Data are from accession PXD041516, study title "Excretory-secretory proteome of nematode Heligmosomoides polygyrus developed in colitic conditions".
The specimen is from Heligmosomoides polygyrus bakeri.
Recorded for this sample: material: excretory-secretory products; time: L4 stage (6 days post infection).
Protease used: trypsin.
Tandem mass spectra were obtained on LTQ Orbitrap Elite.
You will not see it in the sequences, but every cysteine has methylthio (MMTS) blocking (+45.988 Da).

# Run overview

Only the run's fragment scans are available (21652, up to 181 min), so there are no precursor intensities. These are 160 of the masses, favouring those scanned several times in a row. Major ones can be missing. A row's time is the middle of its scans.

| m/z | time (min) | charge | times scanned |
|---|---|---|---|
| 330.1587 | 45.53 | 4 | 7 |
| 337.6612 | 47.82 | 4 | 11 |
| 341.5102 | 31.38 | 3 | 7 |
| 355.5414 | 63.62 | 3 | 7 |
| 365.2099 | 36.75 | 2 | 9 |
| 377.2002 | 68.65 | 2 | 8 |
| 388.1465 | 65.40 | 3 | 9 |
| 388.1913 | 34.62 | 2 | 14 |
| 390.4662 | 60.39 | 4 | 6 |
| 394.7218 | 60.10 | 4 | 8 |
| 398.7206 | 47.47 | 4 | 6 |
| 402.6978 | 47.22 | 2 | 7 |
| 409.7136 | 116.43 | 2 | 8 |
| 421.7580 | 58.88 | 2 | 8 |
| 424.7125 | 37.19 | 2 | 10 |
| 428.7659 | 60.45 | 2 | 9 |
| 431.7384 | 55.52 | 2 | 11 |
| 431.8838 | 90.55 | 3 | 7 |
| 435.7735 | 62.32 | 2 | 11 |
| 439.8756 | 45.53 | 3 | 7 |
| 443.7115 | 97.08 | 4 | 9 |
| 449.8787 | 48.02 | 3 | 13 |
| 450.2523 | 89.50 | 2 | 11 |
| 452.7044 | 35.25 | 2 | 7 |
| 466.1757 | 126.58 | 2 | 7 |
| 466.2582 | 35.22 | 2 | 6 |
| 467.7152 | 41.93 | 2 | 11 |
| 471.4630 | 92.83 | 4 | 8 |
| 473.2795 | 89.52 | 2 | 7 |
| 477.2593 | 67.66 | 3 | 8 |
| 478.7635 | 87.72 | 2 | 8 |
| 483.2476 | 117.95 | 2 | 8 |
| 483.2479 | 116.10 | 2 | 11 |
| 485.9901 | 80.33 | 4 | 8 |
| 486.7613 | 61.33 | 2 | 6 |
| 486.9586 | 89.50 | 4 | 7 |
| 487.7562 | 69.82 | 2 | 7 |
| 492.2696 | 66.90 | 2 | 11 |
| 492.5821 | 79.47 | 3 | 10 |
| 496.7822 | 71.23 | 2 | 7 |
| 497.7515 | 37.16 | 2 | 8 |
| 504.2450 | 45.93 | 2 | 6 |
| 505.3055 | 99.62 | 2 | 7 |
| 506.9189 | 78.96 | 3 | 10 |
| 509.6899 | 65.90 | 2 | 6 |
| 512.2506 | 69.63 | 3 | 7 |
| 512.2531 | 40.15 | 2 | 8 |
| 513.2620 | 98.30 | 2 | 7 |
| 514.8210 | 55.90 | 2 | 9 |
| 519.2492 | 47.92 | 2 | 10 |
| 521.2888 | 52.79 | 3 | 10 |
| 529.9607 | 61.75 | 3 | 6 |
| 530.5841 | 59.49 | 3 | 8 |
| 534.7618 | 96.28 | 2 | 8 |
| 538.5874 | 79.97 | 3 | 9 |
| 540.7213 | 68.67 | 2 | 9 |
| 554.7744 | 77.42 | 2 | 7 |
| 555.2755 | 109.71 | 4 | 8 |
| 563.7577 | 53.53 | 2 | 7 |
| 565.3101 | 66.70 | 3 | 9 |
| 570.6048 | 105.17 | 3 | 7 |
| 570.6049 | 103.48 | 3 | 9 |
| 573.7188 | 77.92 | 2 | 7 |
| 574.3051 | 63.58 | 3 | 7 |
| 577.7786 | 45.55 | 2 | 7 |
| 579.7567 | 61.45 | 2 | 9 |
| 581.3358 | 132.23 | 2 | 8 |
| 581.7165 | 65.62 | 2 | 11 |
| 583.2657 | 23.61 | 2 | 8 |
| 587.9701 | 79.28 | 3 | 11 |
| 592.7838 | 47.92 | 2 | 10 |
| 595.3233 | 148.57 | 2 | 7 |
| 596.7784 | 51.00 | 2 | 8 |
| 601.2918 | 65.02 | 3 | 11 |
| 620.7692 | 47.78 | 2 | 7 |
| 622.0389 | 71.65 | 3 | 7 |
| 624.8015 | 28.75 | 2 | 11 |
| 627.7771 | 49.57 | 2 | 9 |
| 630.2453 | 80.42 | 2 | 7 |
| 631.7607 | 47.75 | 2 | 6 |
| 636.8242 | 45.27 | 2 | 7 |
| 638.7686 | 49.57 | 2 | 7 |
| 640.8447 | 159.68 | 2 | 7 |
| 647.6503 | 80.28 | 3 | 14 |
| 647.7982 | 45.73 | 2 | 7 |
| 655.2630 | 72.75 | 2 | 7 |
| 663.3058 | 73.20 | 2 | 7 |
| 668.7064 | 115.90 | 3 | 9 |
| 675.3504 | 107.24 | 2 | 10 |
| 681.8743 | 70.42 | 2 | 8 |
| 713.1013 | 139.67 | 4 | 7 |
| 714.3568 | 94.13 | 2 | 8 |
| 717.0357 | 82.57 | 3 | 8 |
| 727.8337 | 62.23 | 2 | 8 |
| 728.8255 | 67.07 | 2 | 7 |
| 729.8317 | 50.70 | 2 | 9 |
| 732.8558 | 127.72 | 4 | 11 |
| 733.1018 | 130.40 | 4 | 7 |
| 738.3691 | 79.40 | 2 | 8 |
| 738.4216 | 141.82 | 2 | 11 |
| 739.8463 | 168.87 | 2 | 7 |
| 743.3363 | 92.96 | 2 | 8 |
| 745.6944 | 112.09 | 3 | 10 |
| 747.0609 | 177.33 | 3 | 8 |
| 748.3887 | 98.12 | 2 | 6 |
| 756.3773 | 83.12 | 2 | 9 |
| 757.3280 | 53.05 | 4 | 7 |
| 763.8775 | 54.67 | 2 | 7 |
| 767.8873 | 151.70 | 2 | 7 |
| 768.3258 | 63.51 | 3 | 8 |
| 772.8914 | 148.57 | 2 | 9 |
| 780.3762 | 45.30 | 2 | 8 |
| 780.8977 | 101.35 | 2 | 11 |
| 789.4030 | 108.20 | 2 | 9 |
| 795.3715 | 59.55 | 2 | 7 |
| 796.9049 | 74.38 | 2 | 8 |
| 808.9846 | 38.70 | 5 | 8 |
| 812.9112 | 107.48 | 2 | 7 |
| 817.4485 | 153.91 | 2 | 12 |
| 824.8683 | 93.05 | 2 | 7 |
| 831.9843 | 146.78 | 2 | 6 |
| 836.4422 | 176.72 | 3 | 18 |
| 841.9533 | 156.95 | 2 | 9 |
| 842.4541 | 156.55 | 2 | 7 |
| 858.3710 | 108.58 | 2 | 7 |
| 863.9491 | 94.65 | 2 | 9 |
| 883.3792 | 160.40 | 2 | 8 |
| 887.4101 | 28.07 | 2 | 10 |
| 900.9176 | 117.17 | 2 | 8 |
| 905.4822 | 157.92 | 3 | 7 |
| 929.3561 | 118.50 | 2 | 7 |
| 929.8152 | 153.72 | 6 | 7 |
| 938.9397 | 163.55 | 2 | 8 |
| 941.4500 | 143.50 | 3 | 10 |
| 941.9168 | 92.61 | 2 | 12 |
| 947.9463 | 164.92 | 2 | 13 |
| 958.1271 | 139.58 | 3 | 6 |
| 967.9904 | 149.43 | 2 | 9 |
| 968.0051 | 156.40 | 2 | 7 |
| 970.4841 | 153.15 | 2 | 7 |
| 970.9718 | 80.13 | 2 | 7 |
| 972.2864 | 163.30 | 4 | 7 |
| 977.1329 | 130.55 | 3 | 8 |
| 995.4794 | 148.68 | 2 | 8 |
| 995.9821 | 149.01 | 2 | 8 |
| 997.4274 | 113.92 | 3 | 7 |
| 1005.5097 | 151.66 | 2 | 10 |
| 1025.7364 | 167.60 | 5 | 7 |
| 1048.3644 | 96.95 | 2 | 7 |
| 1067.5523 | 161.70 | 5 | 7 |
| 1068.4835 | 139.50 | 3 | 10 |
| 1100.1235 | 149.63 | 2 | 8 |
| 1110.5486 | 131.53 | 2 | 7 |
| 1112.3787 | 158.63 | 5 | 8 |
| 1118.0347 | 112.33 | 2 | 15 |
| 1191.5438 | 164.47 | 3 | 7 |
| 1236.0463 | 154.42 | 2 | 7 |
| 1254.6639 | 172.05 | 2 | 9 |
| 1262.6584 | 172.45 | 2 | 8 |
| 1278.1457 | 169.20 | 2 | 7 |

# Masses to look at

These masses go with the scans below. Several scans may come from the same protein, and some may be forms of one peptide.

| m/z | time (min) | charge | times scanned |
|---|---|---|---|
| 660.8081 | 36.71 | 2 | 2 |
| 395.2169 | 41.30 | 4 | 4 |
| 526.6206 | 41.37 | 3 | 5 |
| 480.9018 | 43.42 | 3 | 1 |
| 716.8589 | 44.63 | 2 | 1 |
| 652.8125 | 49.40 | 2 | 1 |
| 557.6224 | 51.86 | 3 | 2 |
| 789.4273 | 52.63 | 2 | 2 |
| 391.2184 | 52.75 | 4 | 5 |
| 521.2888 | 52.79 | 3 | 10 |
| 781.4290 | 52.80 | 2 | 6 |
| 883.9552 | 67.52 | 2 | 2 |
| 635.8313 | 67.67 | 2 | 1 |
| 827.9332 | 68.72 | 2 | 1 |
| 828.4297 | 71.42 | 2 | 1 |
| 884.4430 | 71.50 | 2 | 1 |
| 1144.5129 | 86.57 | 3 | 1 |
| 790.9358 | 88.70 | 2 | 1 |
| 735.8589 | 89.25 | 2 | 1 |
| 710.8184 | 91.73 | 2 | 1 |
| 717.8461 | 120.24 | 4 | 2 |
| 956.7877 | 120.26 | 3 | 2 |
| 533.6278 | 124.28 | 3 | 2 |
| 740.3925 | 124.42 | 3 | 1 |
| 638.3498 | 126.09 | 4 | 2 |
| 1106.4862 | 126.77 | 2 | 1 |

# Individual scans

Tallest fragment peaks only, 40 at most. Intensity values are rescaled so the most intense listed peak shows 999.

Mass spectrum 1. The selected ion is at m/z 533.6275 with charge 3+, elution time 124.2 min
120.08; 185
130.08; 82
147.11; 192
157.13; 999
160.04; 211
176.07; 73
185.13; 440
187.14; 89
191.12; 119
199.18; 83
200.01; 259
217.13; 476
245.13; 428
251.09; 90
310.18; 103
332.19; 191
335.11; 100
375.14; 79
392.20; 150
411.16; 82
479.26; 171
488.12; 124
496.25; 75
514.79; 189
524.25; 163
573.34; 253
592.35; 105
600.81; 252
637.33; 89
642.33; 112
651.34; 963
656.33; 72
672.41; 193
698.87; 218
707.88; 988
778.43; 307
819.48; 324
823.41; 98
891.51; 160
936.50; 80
Top hit: ALLTGDHIWLFGQK 99%
Fragment matches: 120.08 imm F, 147.11 y1, 157.13 a2, 185.13 b2, 332.19 y3, 411.16 int(TGDH), 479.26 y4, 514.79 y8^2, 592.35 y5, 600.81 y10^2, 642.33 y11-H2O^2, 651.34 y11^2, 698.87 y12-H2O^2, 707.88 y12^2, 778.43 y6, 891.51 y7

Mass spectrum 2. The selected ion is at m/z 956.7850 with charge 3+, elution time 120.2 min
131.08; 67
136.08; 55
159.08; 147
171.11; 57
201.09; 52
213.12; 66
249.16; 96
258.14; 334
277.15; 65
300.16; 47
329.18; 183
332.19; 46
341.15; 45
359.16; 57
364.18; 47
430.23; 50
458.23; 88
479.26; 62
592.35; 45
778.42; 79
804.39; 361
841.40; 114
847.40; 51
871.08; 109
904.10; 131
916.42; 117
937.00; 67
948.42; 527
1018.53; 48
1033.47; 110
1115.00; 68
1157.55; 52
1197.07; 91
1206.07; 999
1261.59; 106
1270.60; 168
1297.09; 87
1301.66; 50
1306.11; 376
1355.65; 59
Compared with scan 1, the neutral mass is about 1269.47 Da heavier. Recurring here: that scan's y3, y4, y5 and y6.
Top hit: SAVAEPCEYHHALLTGDHIWLFGQK 90%
Fragment matches: 131.08 a2, 136.08 imm Y, 159.08 b2, 201.09 int(AE), 258.14 b3, 300.16 int(VAE), 329.18 b4, 332.19 y3, 430.23 a5, 458.23 b5, 479.26 y4, 592.35 y5, 778.42 y6, 871.08 y22^3, 904.10 y23^3, 937.00 y16^2, 1018.53 y17^2, 1157.55 y19^2, 1197.07 y20-H2O^2, 1206.07 y20^2, 1261.59 y21-H2O^2, 1270.60 y21^2, 1301.66 y11, 1306.11 y22^2, 1355.65 y23^2

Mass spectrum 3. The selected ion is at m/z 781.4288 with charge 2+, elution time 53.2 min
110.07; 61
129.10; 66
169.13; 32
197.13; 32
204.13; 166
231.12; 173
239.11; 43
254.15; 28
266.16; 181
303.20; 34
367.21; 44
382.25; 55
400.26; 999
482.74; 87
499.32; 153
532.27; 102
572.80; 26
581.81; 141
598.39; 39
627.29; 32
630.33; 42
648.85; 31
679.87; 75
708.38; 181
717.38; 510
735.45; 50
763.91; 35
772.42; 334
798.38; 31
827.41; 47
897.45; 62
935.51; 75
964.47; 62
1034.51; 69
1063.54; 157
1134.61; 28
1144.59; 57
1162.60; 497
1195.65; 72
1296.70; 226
Top hit: KHTMESLHVVPVGK 75%
Fragment matches: 110.07 imm H, 129.10 y1-H2O, 169.13 int(VP-CO), 197.13 int(VP), 204.13 y2, 239.11 int(HT), 254.15 int(PVG), 266.16 b2, 303.20 y3, 367.21 b3, 382.25 y4-H2O, 400.26 y4, 482.74 b8^2, 499.32 y5, 532.27 b9^2, 572.80 b10-H2O^2, 581.81 b10^2, 598.39 y6, 627.29 b5, 630.33 b11^2, 648.85 y12^2, 679.87 b12^2, 708.38 b13^2, 717.38 y13^2, 735.45 y7, 772.42 prec-H2O^2, 827.41 b7, 964.47 b8, 1063.54 b9, 1134.61 a10, 1144.59 b10-H2O, 1162.60 b10, 1195.65 y11, 1296.70 y12

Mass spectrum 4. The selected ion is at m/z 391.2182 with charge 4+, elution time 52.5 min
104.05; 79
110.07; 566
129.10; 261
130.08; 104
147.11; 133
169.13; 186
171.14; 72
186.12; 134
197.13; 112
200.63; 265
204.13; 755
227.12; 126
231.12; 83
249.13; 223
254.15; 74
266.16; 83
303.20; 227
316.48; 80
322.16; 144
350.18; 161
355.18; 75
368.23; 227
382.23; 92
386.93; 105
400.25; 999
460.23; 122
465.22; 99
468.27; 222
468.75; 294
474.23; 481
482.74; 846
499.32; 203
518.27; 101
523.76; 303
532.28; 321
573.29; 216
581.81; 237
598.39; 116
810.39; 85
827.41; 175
Top hit: KHTMESLHVVPVGK 75%
Fragment matches: 104.05 imm M, 110.07 imm H, 129.10 y1-H2O, 147.11 y1, 186.12 y2-H2O, 197.13 int(VP), 200.63 y4^2, 204.13 y2, 249.13 b2-NH3, 254.15 int(PVG), 266.16 b2, 303.20 y3, 322.16 b8^3, 350.18 b3-NH3, 355.18 b9^3, 368.23 y7^2, 400.25 y4, 474.23 b8-NH3^2, 482.74 b8^2, 499.32 y5, 523.76 b9-NH3^2, 573.29 b10-NH3^2, 581.81 b10^2, 598.39 y6, 810.39 b7-NH3, 827.41 b7

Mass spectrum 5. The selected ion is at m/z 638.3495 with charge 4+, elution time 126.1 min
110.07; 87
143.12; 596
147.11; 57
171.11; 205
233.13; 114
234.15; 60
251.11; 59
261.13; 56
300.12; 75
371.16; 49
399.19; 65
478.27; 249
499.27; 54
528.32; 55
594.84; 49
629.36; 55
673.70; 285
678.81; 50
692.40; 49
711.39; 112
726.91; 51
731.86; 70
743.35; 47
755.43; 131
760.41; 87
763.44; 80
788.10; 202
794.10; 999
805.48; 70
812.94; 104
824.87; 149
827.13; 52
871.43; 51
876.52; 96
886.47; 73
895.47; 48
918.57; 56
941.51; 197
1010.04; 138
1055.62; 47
Top hit: unidentified

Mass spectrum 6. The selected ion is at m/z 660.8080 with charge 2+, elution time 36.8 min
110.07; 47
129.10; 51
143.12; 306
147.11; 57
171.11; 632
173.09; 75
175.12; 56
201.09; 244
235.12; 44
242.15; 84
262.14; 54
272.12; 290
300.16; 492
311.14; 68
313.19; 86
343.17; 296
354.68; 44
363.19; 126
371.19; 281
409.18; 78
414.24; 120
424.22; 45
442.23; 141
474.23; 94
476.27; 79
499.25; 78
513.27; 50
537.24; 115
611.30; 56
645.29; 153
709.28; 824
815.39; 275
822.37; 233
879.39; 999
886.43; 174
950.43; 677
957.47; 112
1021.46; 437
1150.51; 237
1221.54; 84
Top hit: VAEAAGLGDQM(+15.99)DK 99%
Fragment matches: 129.10 y1-H2O, 143.12 a2, 147.11 y1, 171.11 b2, 173.09 int(AE-CO), 201.09 int(AE), 242.15 int(AGL), 262.14 y2, 272.12 int(AEA), 300.16 b3, 313.19 int(AAGL), 371.19 b4, 409.18 y3, 414.24 a5, 424.22 b5-H2O, 442.23 b5, 499.25 b6, 537.24 y4, 645.29 y6-CH4SO, 709.28 y6, 815.39 y8-CH4SO, 822.37 y7, 879.39 y8, 886.43 y9-CH4SO, 950.43 y9, 957.47 y10-CH4SO, 1021.46 y10, 1150.51 y11, 1221.54 y12

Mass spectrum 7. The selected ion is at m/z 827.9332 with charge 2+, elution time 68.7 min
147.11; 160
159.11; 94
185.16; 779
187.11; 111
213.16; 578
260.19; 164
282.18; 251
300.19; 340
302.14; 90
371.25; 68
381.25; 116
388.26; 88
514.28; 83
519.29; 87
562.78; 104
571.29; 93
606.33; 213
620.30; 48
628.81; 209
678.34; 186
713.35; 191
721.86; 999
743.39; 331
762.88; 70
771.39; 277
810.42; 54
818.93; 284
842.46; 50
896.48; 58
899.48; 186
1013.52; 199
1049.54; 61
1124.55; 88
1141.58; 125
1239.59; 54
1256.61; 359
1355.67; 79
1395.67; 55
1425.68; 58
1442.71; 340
Top hit: IVSVDQNGVHSMQLK 99%
Fragment matches: 147.11 y1, 159.11 int(VS-CO), 185.16 a2, 187.11 int(VS), 213.16 b2, 260.19 y2, 282.18 b3-H2O, 300.19 b3, 302.14 int(SVD), 381.25 b4-H2O, 388.26 y3, 519.29 y4, 562.78 y10-NH3^2, 571.29 y10^2, 606.33 y5, 620.30 y11-NH3^2, 628.81 y11^2, 678.34 y12^2, 713.35 y13-NH3^2, 721.86 y13^2, 743.39 y6, 762.88 y14-NH3^2, 771.39 y14^2, 818.93 prec-H2O^2, 842.46 y7, 899.48 y8, 1013.52 y9, 1049.54 b10, 1124.55 y10-NH3, 1141.58 y10, 1239.59 y11-NH3, 1256.61 y11, 1355.67 y12, 1395.67 b13, 1425.68 y13-NH3, 1442.71 y13

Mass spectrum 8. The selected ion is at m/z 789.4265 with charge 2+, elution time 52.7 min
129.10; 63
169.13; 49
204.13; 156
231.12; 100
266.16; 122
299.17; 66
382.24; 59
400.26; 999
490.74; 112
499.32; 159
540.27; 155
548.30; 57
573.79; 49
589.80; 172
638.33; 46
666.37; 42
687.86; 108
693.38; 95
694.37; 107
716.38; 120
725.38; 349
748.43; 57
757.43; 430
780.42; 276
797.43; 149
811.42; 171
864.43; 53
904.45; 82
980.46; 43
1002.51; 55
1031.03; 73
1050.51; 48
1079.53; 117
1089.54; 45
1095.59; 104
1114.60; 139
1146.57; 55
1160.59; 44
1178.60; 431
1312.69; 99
Top hit: KHTM(+15.99)ESLHVVPVGK 75%
Fragment matches: 129.10 y1-H2O, 266.16 b2, 382.24 y4-H2O, 400.26 y4, 490.74 b8^2, 540.27 b9^2, 589.80 b10^2, 638.33 b11^2, 687.86 b12^2, 693.38 y13-CH4SO^2, 716.38 b13^2, 725.38 y13^2, 757.43 prec-CH4SO^2, 780.42 prec-H2O^2, 980.46 b8, 1079.53 b9, 1114.60 b10-CH4SO, 1160.59 b10-H2O, 1178.60 b10, 1312.69 y12

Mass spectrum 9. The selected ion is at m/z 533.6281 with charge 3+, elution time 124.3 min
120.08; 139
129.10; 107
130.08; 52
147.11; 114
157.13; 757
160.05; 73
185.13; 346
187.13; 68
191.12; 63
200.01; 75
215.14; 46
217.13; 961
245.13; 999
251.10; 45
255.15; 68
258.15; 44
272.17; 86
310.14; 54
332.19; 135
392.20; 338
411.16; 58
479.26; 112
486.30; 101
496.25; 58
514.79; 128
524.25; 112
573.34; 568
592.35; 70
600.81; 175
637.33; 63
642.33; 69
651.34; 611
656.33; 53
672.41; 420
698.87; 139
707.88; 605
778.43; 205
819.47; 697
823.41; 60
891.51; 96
The same precursor as scan 1 and at about the same time. Shared peaks include that scan's y4, y5, y6, y7, y8^2, y10^2, y11^2 and y12^2.
Top hit: ALLTGDHIWLFGQK 99%
Fragment matches: 120.08 imm F, 129.10 y1-H2O, 147.11 y1, 157.13 a2, 185.13 b2, 215.14 int(LT), 258.15 y2-NH3, 332.19 y3, 411.16 int(TGDH), 479.26 y4, 514.79 y8^2, 592.35 y5, 600.81 y10^2, 642.33 y11-H2O^2, 651.34 y11^2, 698.87 y12-H2O^2, 707.88 y12^2, 778.43 y6, 891.51 y7

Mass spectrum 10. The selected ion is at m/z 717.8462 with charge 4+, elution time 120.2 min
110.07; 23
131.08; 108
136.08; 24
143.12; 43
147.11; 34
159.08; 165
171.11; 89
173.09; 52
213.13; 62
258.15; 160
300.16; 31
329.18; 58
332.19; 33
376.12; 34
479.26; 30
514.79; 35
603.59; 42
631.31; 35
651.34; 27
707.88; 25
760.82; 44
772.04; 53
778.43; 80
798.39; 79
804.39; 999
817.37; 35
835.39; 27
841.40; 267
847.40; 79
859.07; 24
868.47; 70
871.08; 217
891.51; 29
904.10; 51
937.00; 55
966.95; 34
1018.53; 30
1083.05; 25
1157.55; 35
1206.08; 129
Same neutral mass as scan 2, at another charge and at about the same time. The peaks in common include scan 2's y4, y6, y16^2, y17^2, y19^2, y20^2, y22^3 and y23^3.
Top hit: SAVAEPCEYHHALLTGDHIWLFGQK 99%
Fragment matches: 110.07 imm H, 131.08 a2, 136.08 imm Y, 147.11 y1, 159.08 b2, 258.15 b3, 300.16 int(VAE), 329.18 b4, 332.19 y3, 479.26 y4, 514.79 y8^2, 651.34 y11^2, 707.88 y12^2, 772.04 y19^3, 778.43 y6, 804.39 y20^3, 847.40 y21^3, 868.47 y15^2, 871.08 y22^3, 891.51 y7, 904.10 y23^3, 937.00 y16^2, 1018.53 y17^2, 1083.05 y18^2, 1157.55 y19^2, 1206.08 y20^2

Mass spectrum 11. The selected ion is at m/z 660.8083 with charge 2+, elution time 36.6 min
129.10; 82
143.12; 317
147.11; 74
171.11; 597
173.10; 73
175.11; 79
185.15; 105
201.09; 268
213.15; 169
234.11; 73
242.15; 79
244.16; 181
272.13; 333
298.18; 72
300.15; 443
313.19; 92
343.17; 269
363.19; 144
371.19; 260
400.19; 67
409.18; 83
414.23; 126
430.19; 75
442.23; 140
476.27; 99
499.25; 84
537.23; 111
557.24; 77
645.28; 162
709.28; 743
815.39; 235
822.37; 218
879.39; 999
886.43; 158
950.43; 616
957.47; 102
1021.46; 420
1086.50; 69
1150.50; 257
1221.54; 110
The same precursor as scan 6 and at about the same time. The peaks in common include scan 6's y4, y6, y7, y8, y9, y10, y11 and y12.
Top hit: VAEAAGLGDQM(+15.99)DK 99%
Fragment matches: 129.10 y1-H2O, 143.12 a2, 171.11 b2, 242.15 int(AGL), 300.15 b3, 313.19 int(AAGL), 371.19 b4, 409.18 y3, 414.23 a5, 442.23 b5, 499.25 b6, 537.23 y4, 645.28 y6-CH4SO, 709.28 y6, 815.39 y8-CH4SO, 822.37 y7, 879.39 y8, 886.43 y9-CH4SO, 950.43 y9, 957.47 y10-CH4SO, 1021.46 y10, 1086.50 y11-CH4SO, 1150.50 y11, 1221.54 y12

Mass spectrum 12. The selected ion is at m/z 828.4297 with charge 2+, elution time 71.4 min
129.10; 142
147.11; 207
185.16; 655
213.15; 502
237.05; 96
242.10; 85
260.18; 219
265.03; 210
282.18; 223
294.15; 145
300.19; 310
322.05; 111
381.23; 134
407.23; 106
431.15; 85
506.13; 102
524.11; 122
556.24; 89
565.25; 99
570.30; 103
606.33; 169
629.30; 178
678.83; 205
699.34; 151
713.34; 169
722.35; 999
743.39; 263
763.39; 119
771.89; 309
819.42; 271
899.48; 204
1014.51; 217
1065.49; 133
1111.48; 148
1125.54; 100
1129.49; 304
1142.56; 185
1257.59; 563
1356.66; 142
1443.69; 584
Compared with scan 7, the neutral mass is about 0.99 Da heavier. The peaks in common include that scan's b3, y1, y5, y6 and y8. Shifted by that mass, divided by the ion's charge: scan 7's y9 to 1014.51, y10 to 1142.56, y11 to 1257.59, y11^2 to 629.30, y12 to 1356.66.
Top hit: IVSVDQN(+0.98)GVHSMQLK 90%
Fragment matches: 129.10 y1-H2O, 147.11 y1, 185.16 a2, 282.18 b3-H2O, 300.19 b3, 606.33 y5, 629.30 y11^2, 678.83 y12^2, 713.34 y13-H2O^2, 722.35 y13^2, 743.39 y6, 771.89 y14^2, 819.42 prec-H2O^2, 899.48 y8, 1014.51 y9, 1125.54 y10-NH3, 1142.56 y10, 1257.59 y11, 1356.66 y12, 1443.69 y13

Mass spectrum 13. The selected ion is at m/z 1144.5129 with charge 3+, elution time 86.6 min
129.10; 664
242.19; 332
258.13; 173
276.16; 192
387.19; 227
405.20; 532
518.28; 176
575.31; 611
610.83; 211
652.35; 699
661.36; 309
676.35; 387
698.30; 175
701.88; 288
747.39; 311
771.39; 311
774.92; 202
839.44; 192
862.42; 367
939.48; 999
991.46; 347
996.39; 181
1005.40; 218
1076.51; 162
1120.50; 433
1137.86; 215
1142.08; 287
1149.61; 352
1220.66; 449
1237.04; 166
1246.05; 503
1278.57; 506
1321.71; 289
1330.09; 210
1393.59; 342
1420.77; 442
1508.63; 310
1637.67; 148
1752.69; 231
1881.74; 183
Top hit: IKPSEDTPAPLATVQEDEDDGTEEDATGIEEK isolated at M+2 90%
Fragment matches: 129.10 y1-H2O, 242.19 b2, 276.16 y2, 387.19 y3-H2O, 405.20 y3, 575.31 y5, 610.83 b12^2, 652.35 b13-H2O^2, 661.36 b13^2, 676.35 y6, 701.88 b14-H2O^2, 747.39 y7, 771.39 b7, 774.92 b15^2, 839.44 b16^2, 862.42 y8, 939.48 b9, 991.46 y9, 996.39 y18-H2O^2, 1005.40 y18^2, 1076.51 b20^2, 1120.50 y10, 1137.86 prec-H2O^3, 1149.61 b11, 1220.66 b12, 1237.04 y23-H2O^2, 1246.05 y23^2, 1278.57 y12, 1321.71 b13, 1330.09 y25^2, 1393.59 y13, 1420.77 b14, 1508.63 y14, 1637.67 y15, 1752.69 y16, 1881.74 y17

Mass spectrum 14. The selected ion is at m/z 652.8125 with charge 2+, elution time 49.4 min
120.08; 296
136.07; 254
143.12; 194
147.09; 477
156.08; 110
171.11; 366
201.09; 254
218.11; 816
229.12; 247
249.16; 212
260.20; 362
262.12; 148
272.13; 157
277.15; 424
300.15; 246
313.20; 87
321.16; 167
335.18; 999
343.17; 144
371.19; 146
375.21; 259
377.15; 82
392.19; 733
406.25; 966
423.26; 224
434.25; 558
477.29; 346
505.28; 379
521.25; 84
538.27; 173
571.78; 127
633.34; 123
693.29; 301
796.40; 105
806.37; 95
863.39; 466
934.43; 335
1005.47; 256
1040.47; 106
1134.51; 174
Against scan 6, the neutral mass is about 15.99 Da lighter. Shared peaks include that scan's b2, b3 and b4. Shifted by that mass: that scan's y6 to 693.29, y7 to 806.37, y8 to 863.39, y9 to 934.43, y10 to 1005.47.
Top hit: VAEAAGLGDQMDK 99%
Fragment matches: 143.12 a2, 171.11 b2, 300.15 b3, 371.19 b4, 693.29 y6, 806.37 y7, 863.39 y8, 934.43 y9, 1005.47 y10, 1134.51 y11

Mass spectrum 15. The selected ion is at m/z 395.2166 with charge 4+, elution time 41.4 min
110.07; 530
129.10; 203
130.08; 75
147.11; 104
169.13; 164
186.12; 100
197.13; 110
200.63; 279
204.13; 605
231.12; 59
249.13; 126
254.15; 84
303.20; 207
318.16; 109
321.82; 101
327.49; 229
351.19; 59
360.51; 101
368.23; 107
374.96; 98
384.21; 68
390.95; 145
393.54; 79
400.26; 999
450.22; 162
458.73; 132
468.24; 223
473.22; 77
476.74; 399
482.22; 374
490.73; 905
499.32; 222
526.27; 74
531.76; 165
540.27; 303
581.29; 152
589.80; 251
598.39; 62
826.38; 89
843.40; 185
Top hit: KHTM(+15.99)ESLHVVPVGK 70%
Fragment matches: 110.07 imm H, 129.10 y1-H2O, 147.11 y1, 186.12 y2-H2O, 197.13 int(VP), 200.63 y4^2, 204.13 y2, 254.15 int(PVG), 303.20 y3, 327.49 b8^3, 360.51 b9^3, 368.23 y7^2, 393.54 b10^3, 400.26 y4, 482.22 b8-NH3^2, 490.73 b8^2, 499.32 y5, 531.76 b9-NH3^2, 540.27 b9^2, 581.29 b10-NH3^2, 589.80 b10^2, 598.39 y6, 826.38 b7-NH3, 843.40 b7

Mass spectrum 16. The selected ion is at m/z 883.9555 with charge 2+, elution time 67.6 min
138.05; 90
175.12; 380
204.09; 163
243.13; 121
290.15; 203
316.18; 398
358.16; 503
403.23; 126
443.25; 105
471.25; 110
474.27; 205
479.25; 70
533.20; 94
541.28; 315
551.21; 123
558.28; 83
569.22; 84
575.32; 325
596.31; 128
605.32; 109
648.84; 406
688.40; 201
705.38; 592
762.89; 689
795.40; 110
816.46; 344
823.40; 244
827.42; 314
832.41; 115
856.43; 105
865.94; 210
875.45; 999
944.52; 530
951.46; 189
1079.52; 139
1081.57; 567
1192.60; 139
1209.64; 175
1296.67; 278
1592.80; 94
Top hit: IEDLSQHQQLTAIDR 99%
Fragment matches: 175.12 y1, 243.13 b2, 290.15 y2, 358.16 b3, 403.23 y3, 471.25 b4, 474.27 y4, 558.28 b5, 575.32 y5, 596.31 y10-H2O^2, 605.32 y10^2, 648.84 y11^2, 688.40 y6, 705.38 y12^2, 762.89 y13^2, 795.40 a7, 816.46 y7, 823.40 b7, 827.42 y14^2, 875.45 prec-NH3^2, 944.52 y8, 951.46 b8, 1079.52 b9, 1081.57 y9, 1192.60 b10, 1209.64 y10, 1296.67 y11, 1592.80 b14

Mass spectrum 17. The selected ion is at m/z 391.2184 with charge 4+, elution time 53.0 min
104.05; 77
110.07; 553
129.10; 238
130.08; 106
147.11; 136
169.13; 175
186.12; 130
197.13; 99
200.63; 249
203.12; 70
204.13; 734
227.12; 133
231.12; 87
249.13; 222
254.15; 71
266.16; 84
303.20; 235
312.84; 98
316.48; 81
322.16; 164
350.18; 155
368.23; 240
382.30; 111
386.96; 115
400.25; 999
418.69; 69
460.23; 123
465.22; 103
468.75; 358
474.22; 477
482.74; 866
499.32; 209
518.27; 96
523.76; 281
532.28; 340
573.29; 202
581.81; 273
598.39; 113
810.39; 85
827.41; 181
Top hit: KHTMESLHVVPVGK 75%
Fragment matches: 104.05 imm M, 110.07 imm H, 129.10 y1-H2O, 147.11 y1, 186.12 y2-H2O, 197.13 int(VP), 200.63 y4^2, 204.13 y2, 249.13 b2-NH3, 254.15 int(PVG), 266.16 b2, 303.20 y3, 322.16 b8^3, 350.18 b3-NH3, 368.23 y7^2, 386.96 prec-NH3^4, 400.25 y4, 474.22 b8-NH3^2, 482.74 b8^2, 499.32 y5, 523.76 b9-NH3^2, 573.29 b10-NH3^2, 581.81 b10^2, 598.39 y6, 810.39 b7-NH3, 827.41 b7

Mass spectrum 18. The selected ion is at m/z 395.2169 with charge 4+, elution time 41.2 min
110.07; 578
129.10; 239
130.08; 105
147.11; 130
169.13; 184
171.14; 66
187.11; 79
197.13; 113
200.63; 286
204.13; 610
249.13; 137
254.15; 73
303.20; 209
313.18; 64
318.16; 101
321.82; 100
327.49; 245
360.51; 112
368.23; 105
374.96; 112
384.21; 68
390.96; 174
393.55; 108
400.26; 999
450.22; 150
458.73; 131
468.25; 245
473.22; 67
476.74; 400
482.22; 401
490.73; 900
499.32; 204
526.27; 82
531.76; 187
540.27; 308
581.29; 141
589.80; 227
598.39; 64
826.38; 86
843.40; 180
Top hit: KHTM(+15.99)ESLHVVPVGK 70%
Fragment matches: 110.07 imm H, 129.10 y1-H2O, 147.11 y1, 187.11 y2-NH3, 197.13 int(VP), 200.63 y4^2, 204.13 y2, 249.13 b2-NH3, 254.15 int(PVG), 303.20 y3, 327.49 b8^3, 360.51 b9^3, 368.23 y7^2, 390.96 prec-NH3^4, 400.26 y4, 482.22 b8-NH3^2, 490.73 b8^2, 499.32 y5, 531.76 b9-NH3^2, 540.27 b9^2, 581.29 b10-NH3^2, 589.80 b10^2, 598.39 y6, 826.38 b7-NH3, 843.40 b7

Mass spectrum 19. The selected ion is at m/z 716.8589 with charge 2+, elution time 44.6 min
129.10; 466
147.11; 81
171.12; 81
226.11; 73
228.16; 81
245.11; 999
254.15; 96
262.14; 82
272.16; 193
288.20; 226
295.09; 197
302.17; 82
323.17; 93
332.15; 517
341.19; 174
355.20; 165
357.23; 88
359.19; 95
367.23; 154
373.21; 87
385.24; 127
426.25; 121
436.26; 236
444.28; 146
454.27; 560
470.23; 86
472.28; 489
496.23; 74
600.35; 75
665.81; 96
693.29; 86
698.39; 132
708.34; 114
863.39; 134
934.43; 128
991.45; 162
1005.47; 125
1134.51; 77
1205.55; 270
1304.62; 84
Compared with scan 14, the neutral mass is about 128.09 Da heavier. Shared peaks include scan 14's y6, y8, y9, y10 and y11.
Top hit: KVAEAAGLGDQMDK 99%
Fragment matches: 129.10 y1-H2O, 245.11 y2-NH3, 262.14 y2, 693.29 y6, 708.34 prec-NH3^2, 863.39 y8, 934.43 y9, 1005.47 y10, 1134.51 y11, 1205.55 y12, 1304.62 y13

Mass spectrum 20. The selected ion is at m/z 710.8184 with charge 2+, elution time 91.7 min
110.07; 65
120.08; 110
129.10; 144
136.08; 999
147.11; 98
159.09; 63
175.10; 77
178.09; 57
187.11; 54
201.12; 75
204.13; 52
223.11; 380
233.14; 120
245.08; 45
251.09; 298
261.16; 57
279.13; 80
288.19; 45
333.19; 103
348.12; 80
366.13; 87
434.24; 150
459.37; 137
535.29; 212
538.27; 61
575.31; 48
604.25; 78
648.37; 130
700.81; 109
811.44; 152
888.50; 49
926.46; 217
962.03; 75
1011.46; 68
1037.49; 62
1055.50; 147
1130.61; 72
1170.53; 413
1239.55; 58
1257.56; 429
Top hit: YSDEDYLTTWK 99%
Fragment matches: 129.10 y1-H2O, 136.08 imm Y, 223.11 a2, 245.08 int(DE), 333.19 y2, 348.12 b3-H2O, 366.13 b3, 434.24 y3, 535.29 y4, 648.37 y5, 811.44 y6, 926.46 y7, 1037.49 y8-H2O, 1055.50 y8, 1170.53 y9, 1239.55 y10-H2O, 1257.56 y10

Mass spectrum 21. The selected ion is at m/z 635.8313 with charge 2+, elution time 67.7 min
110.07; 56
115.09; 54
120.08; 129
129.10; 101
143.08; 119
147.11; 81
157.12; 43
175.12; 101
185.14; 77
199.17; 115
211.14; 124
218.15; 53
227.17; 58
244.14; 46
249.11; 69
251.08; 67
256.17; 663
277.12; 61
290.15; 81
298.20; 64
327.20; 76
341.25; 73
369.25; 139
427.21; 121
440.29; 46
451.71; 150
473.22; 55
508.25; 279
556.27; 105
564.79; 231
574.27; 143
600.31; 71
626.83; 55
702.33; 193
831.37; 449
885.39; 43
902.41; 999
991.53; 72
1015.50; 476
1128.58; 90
Top hit: AALLAEQFHDR 99%
Fragment matches: 110.07 imm H, 115.09 a2, 120.08 imm F, 143.08 b2, 175.12 y1, 227.17 int(LL), 256.17 b3, 290.15 y2, 341.25 a4, 369.25 b4, 427.21 y3, 440.29 b5, 451.71 y7^2, 508.25 y8^2, 556.27 y4-H2O, 564.79 y9^2, 574.27 y4, 600.31 y10^2, 626.83 prec-H2O^2, 702.33 y5, 831.37 y6, 885.39 y7-NH3, 902.41 y7, 1015.50 y8, 1128.58 y9

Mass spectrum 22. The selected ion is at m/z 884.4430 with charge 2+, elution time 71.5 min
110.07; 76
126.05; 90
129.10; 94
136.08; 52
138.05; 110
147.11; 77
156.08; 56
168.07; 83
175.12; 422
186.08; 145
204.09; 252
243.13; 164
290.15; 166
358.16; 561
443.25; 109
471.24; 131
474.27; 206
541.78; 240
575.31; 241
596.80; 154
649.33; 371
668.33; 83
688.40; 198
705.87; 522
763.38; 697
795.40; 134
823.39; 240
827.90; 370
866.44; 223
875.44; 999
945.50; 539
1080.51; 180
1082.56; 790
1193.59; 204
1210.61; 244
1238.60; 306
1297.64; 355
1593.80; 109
Relative to scan 16, the neutral mass is about 0.97 Da heavier. Shared peaks include that scan's b3, b4, b7, y1, y2, y4, y5 and y6. Moved by the same mass: scan 16's b10 to 1193.59, y8 to 945.50, y9 to 1082.56, y10 to 1210.61, y11 to 1297.64.
Top hit: IEDLSQHQQ(+0.98)LTAIDR 70%; alternatively IEDLSQHQ(+0.98)QLTAIDR 30%
The site of the modification is ambiguous.
Fragment matches (best match): 110.07 imm H, 175.12 y1, 243.13 b2, 290.15 y2, 358.16 b3, 443.25 a4, 471.24 b4, 474.27 y4, 541.78 y9^2, 575.31 y5, 596.80 y10-H2O^2, 649.33 y11^2, 668.33 b6-H2O, 688.40 y6, 705.87 y12^2, 763.38 y13^2, 795.40 a7, 823.39 b7, 827.90 y14^2, 875.44 prec-H2O^2, 945.50 y8, 1082.56 y9, 1193.59 b10, 1210.61 y10, 1297.64 y11

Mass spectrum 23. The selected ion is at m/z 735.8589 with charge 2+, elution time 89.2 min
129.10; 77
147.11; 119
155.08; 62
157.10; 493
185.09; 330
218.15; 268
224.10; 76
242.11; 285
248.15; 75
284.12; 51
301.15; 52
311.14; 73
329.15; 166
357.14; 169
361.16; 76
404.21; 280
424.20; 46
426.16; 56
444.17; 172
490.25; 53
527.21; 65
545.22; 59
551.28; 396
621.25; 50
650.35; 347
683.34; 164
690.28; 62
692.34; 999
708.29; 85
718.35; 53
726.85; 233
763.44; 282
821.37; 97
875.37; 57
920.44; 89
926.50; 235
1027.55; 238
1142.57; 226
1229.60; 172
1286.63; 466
Top hit: SPGSDTYIVFGEAK 99%
Fragment matches: 129.10 y1-H2O, 147.11 y1, 155.08 int(PG), 157.10 a2, 185.09 b2, 218.15 y2, 224.10 b3-H2O, 242.11 b3, 311.14 b4-H2O, 357.14 int(PGSD), 404.21 y4, 426.16 b5-H2O, 444.17 b5, 527.21 b6-H2O, 545.22 b6, 551.28 y5, 621.25 int(PGSDTY), 650.35 y6, 683.34 y13-H2O^2, 690.28 b7-H2O, 692.34 y13^2, 708.29 b7, 726.85 prec-H2O^2, 763.44 y7, 821.37 b8, 920.44 b9, 926.50 y8, 1027.55 y9, 1142.57 y10, 1229.60 y11, 1286.63 y12

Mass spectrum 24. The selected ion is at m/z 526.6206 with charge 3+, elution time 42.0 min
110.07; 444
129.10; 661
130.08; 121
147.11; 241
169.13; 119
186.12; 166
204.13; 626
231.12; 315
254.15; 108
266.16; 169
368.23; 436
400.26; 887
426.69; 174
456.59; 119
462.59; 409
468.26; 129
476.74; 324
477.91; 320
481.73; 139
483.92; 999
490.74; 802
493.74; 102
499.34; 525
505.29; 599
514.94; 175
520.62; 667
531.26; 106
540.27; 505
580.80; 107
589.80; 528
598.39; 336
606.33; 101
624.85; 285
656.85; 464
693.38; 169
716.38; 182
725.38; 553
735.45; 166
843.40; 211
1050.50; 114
Top hit: KHTM(+15.99)ESLHVVPVGK 75%
Fragment matches: 110.07 imm H, 129.10 y1-H2O, 147.11 y1, 186.12 y2-H2O, 204.13 y2, 254.15 int(PVG), 266.16 b2, 368.23 y7^2, 400.26 y4, 481.73 b8-H2O^2, 483.92 y13^3, 490.74 b8^2, 505.29 prec-CH4SO^3, 520.62 prec-H2O^3, 531.26 b9-H2O^2, 540.27 b9^2, 580.80 b10-H2O^2, 589.80 b10^2, 598.39 y6, 606.33 y11^2, 624.85 y12-CH4SO^2, 656.85 y12^2, 693.38 y13-CH4SO^2, 716.38 b13^2, 725.38 y13^2, 735.45 y7, 843.40 b7

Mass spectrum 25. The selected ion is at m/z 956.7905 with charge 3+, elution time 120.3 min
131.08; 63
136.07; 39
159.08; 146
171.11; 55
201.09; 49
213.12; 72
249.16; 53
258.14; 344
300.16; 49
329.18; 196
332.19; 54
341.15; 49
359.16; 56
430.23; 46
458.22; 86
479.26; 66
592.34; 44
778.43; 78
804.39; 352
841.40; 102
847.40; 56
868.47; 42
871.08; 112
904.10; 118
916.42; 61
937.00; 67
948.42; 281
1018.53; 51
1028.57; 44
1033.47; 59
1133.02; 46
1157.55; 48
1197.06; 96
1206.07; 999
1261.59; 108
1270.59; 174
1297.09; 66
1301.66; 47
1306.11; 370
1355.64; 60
The same neutral mass as scan 10, at another charge and at about the same time. The peaks in common include that scan's y6, y15^2, y16^2, y17^2, y19^2, y20^2, y22^3 and y23^3.
Top hit: SAVAEPCEYHHALLTGDHIWLFGQK 99%
Fragment matches: 131.08 a2, 136.07 imm Y, 159.08 b2, 201.09 int(AE), 258.14 b3, 300.16 int(VAE), 329.18 b4, 332.19 y3, 430.23 a5, 458.22 b5, 479.26 y4, 592.34 y5, 778.43 y6, 868.47 y15^2, 871.08 y22^3, 904.10 y23^3, 937.00 y16^2, 1018.53 y17^2, 1028.57 y8, 1157.55 y19^2, 1197.06 y20-H2O^2, 1206.07 y20^2, 1261.59 y21-H2O^2, 1270.59 y21^2, 1301.66 y11, 1306.11 y22^2, 1355.64 y23^2

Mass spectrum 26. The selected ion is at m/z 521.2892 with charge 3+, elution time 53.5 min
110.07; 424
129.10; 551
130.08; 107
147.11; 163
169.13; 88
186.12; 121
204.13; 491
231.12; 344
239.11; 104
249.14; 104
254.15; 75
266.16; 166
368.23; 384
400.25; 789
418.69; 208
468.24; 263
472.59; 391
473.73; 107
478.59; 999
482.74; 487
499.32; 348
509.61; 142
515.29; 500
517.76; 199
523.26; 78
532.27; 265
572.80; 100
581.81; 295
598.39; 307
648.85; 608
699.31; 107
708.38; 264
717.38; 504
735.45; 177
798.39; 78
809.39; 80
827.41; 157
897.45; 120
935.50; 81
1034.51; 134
Top hit: KHTMESLHVVPVGK 75%
Fragment matches: 110.07 imm H, 129.10 y1-H2O, 147.11 y1, 186.12 y2-H2O, 204.13 y2, 239.11 int(HT), 254.15 int(PVG), 266.16 b2, 368.23 y7^2, 400.25 y4, 473.73 b8-H2O^2, 478.59 y13^3, 482.74 b8^2, 515.29 prec-H2O^3, 523.26 b9-H2O^2, 532.27 b9^2, 572.80 b10-H2O^2, 581.81 b10^2, 598.39 y6, 648.85 y12^2, 708.38 b13^2, 717.38 y13^2, 735.45 y7, 809.39 b7-H2O, 827.41 b7

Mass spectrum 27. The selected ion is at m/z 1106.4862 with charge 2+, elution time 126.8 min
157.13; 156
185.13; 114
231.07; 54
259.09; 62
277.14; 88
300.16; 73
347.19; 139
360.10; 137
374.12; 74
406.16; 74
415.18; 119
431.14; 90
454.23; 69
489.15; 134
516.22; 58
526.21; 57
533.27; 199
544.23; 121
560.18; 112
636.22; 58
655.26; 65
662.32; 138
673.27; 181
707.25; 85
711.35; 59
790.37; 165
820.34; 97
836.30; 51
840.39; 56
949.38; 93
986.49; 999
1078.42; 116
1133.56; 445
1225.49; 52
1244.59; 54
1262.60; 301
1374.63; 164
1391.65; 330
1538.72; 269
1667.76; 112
Top hit: AIDDEEFEEFPVQEWAEK isolated at M+1 90%
Fragment matches: 157.13 a2, 185.13 b2, 259.09 int(EE), 300.16 b3, 347.19 y3, 360.10 int(DDE), 374.12 int(DEE), 406.16 int(EEF), 415.18 b4, 454.23 int(PVQE), 489.15 int(DDEE), 526.21 b5-H2O, 533.27 y4, 544.23 b5, 655.26 b6-H2O, 662.32 y5, 673.27 b6, 711.35 int(PVQEWA), 790.37 y6, 820.34 b7, 949.38 b8, 986.49 y8, 1078.42 b9, 1133.56 y9, 1225.49 b10, 1244.59 y10-H2O, 1262.60 y10, 1374.63 y11-NH3, 1391.65 y11, 1538.72 y12, 1667.76 y13

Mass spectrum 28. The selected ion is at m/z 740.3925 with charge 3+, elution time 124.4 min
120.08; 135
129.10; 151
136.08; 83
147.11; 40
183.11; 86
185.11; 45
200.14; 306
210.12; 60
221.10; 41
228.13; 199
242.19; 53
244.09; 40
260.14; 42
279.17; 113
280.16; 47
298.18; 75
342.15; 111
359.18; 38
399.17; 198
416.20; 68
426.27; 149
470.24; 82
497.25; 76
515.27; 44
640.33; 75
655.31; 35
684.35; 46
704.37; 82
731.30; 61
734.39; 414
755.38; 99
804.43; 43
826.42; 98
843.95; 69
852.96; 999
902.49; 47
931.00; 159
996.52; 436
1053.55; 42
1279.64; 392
Top hit: QVMGVPSLKPENLAAQSFFR 99%
Fragment matches: 120.08 imm F, 200.14 a2, 210.12 b2-H2O, 228.13 b2, 242.19 int(LK), 244.09 int(EN), 280.16 int(PSL-H2O), 298.18 int(PSL), 342.15 b3-NH3, 399.17 b4-NH3, 416.20 b4, 426.27 int(PSLK), 497.25 b5-H2O, 515.27 b5, 640.33 y11^2, 684.35 y5, 704.37 y12^2, 734.39 prec-H2O^3, 755.38 y6, 804.43 y14^2, 826.42 y7, 843.95 y15-H2O^2, 852.96 y15^2, 902.49 y16^2, 931.00 y17^2, 996.52 y18^2, 1053.55 y9, 1279.64 y11

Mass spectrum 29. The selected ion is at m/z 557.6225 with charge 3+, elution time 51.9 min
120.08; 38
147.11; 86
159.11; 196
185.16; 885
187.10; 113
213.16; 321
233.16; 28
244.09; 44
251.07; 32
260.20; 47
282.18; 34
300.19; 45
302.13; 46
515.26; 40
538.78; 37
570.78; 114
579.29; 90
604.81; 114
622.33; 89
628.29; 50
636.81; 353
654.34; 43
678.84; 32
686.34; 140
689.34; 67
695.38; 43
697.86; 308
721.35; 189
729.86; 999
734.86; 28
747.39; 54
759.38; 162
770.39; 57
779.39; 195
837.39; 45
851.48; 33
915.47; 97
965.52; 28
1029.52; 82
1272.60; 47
Relative to scan 7, the neutral mass is about 15.99 Da heavier. Shared peaks include scan 7's b2, b3, y1 and y2. Shifted by that mass, divided by the ion's charge: that scan's y5 to 622.33, y6 to 759.38, y8 to 915.47, y9 to 1029.52, y10^2 to 579.29.
Top hit: IVSVDQNGVHSM(+15.99)QLK 99%
Fragment matches: 147.11 y1, 185.16 a2, 213.16 b2, 244.09 int(DQ), 260.20 y2, 282.18 b3-H2O, 300.19 b3, 302.13 int(SVD), 515.26 y9^2, 570.78 y10-NH3^2, 579.29 y10^2, 604.81 y11-CH4SO^2, 622.33 y5, 628.29 y11-NH3^2, 636.81 y11^2, 654.34 y12-CH4SO^2, 686.34 y12^2, 695.38 y6-CH4SO, 697.86 y13-CH4SO^2, 721.35 y13-NH3^2, 729.86 y13^2, 747.39 y14-CH4SO^2, 759.38 y6, 770.39 y14-H2O^2, 779.39 y14^2, 851.48 y8-CH4SO, 915.47 y8, 965.52 y9-CH4SO, 1029.52 y9, 1272.60 y11

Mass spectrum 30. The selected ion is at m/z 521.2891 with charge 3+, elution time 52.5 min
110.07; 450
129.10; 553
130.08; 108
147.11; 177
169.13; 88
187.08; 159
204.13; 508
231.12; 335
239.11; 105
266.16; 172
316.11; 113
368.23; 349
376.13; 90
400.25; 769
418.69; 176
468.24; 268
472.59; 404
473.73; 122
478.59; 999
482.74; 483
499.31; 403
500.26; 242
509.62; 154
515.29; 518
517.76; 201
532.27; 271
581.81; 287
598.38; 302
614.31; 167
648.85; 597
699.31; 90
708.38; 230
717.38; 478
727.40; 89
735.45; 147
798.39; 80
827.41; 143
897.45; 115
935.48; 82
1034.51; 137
Top hit: KHTMESLHVVPVGK 75%
Fragment matches: 110.07 imm H, 129.10 y1-H2O, 147.11 y1, 204.13 y2, 266.16 b2, 368.23 y7^2, 400.25 y4, 478.59 y13^3, 482.74 b8^2, 515.29 prec-H2O^3, 532.27 b9^2, 581.81 b10^2, 648.85 y12^2, 708.38 b13^2, 717.38 y13^2, 735.45 y7, 827.41 b7

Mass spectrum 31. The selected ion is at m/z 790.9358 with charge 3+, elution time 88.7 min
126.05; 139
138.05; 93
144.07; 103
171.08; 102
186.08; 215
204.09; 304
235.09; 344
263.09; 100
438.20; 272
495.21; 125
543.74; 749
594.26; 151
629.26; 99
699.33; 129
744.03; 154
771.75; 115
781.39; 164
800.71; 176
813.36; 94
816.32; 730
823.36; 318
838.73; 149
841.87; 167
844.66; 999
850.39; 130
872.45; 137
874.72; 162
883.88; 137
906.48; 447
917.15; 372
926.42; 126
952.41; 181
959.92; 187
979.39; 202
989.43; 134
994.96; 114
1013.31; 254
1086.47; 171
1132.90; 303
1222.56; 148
Top hit: unknown

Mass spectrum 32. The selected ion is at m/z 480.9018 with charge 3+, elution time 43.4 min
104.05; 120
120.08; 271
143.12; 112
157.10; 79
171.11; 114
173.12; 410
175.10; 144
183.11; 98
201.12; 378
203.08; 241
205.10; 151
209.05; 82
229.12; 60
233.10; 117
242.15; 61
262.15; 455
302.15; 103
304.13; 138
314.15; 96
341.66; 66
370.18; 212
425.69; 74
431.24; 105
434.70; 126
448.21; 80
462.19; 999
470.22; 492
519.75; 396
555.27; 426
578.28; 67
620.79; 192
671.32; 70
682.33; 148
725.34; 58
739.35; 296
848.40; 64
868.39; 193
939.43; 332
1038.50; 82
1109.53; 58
Top hit: VTMAVAEGPHADSR 99%
Fragment matches: 104.05 imm M, 183.11 b2-H2O, 205.10 int(TM-CO), 233.10 int(TM), 262.15 y2, 302.15 int(MAV), 304.13 int(TMA), 341.66 y6^2, 370.18 y7^2, 425.69 y8-H2O^2, 434.70 y8^2, 448.21 y4, 470.22 y9^2, 519.75 y10^2, 555.27 y11^2, 620.79 y12^2, 671.32 y13^2, 682.33 y6, 739.35 y7, 868.39 y8, 939.43 y9, 1038.50 y10, 1109.53 y11

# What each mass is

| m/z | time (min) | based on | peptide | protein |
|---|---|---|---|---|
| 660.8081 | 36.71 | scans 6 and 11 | VAEAAGLGDQM(+15.99)DK | NAC-A/B domain-containing protein (A0A183FJ63) |
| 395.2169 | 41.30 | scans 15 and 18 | KHTM(+15.99)ESLHVVPVGK (uncertain) | - |
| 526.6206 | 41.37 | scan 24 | KHTM(+15.99)ESLHVVPVGK (uncertain) | - |
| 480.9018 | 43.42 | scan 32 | VTMAVAEGPHADSR | LLGL domain-containing protein (A0A183GAH0) |
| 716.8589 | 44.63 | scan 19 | KVAEAAGLGDQMDK | NAC-A/B domain-containing protein (A0A183FJ63) |
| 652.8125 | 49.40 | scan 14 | VAEAAGLGDQMDK | NAC-A/B domain-containing protein (A0A183FJ63) |
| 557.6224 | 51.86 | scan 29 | IVSVDQNGVHSM(+15.99)QLK | LLGL domain-containing protein (A0A183GAH0) |
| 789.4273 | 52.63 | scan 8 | KHTM(+15.99)ESLHVVPVGK (uncertain) | - |
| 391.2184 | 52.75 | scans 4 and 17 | KHTMESLHVVPVGK (uncertain) | - |
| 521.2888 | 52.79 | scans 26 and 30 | KHTMESLHVVPVGK (uncertain) | - |
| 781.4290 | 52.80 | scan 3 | KHTMESLHVVPVGK (uncertain) | - |
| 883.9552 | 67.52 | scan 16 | IEDLSQHQQLTAIDR | NAC-A/B domain-containing protein (A0A183FJ63) |
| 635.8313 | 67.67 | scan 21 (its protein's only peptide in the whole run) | AALLAEQFHDR | Thioredoxin domain-containing protein (A0A183GGR8) (rests on one peptide) |
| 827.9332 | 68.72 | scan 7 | IVSVDQNGVHSMQLK | LLGL domain-containing protein (A0A183GAH0) |
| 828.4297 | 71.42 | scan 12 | IVSVDQN(+0.98)GVHSMQLK | LLGL domain-containing protein (A0A183GAH0) |
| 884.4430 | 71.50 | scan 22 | IEDLSQHQQ(+0.98)LTAIDR (site uncertain) | NAC-A/B domain-containing protein (A0A183FJ63) |
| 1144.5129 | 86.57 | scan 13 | IKPSEDTPAPLATVQEDEDDGTEEDATGIEEK isolated at M+2 | NAC-A/B domain-containing protein (A0A183FJ63) |
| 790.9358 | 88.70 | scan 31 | unassigned | - |
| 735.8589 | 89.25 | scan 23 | SPGSDTYIVFGEAK | NAC-A/B domain-containing protein (A0A183FJ63) |
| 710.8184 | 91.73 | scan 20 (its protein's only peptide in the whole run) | YSDEDYLTTWK | NADP-dependent oxidoreductase domain-containing protein (A0A3P8EEC2) (rests on one peptide) |
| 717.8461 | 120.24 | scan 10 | SAVAEPCEYHHALLTGDHIWLFGQK | LLGL domain-containing protein (A0A183GAH0) |
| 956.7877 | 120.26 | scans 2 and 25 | SAVAEPCEYHHALLTGDHIWLFGQK | LLGL domain-containing protein (A0A183GAH0) |
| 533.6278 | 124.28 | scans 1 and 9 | ALLTGDHIWLFGQK | LLGL domain-containing protein (A0A183GAH0) |
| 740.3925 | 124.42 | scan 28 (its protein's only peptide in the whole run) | QVMGVPSLKPENLAAQSFFR | GLOBIN domain-containing protein (A0A183FJT0) (rests on one peptide) |
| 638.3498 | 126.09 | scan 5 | unassigned | - |
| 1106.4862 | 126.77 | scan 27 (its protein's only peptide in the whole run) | AIDDEEFEEFPVQEWAEK isolated at M+1 | 26S proteasome complex subunit dss-1 (A0A183FIU3) (rests on one peptide) |

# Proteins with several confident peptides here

- Scans 1, 2, 7, 9, 10, 12, 25, 29 and 32: 4 peptides of LLGL domain-containing protein (HPBE_LOCUS19016, A0A183GAH0). These scans cover residues 12-36, 136-149 and 309-323 of its 325 residues.
- Scans 6, 11, 13, 14, 16, 19, 22 and 23: 5 peptides of NAC-A/B domain-containing protein (HPBE_LOCUS7020, A0A183FJ63). These scans cover residues 44-57 and 97-157 of its 193 residues.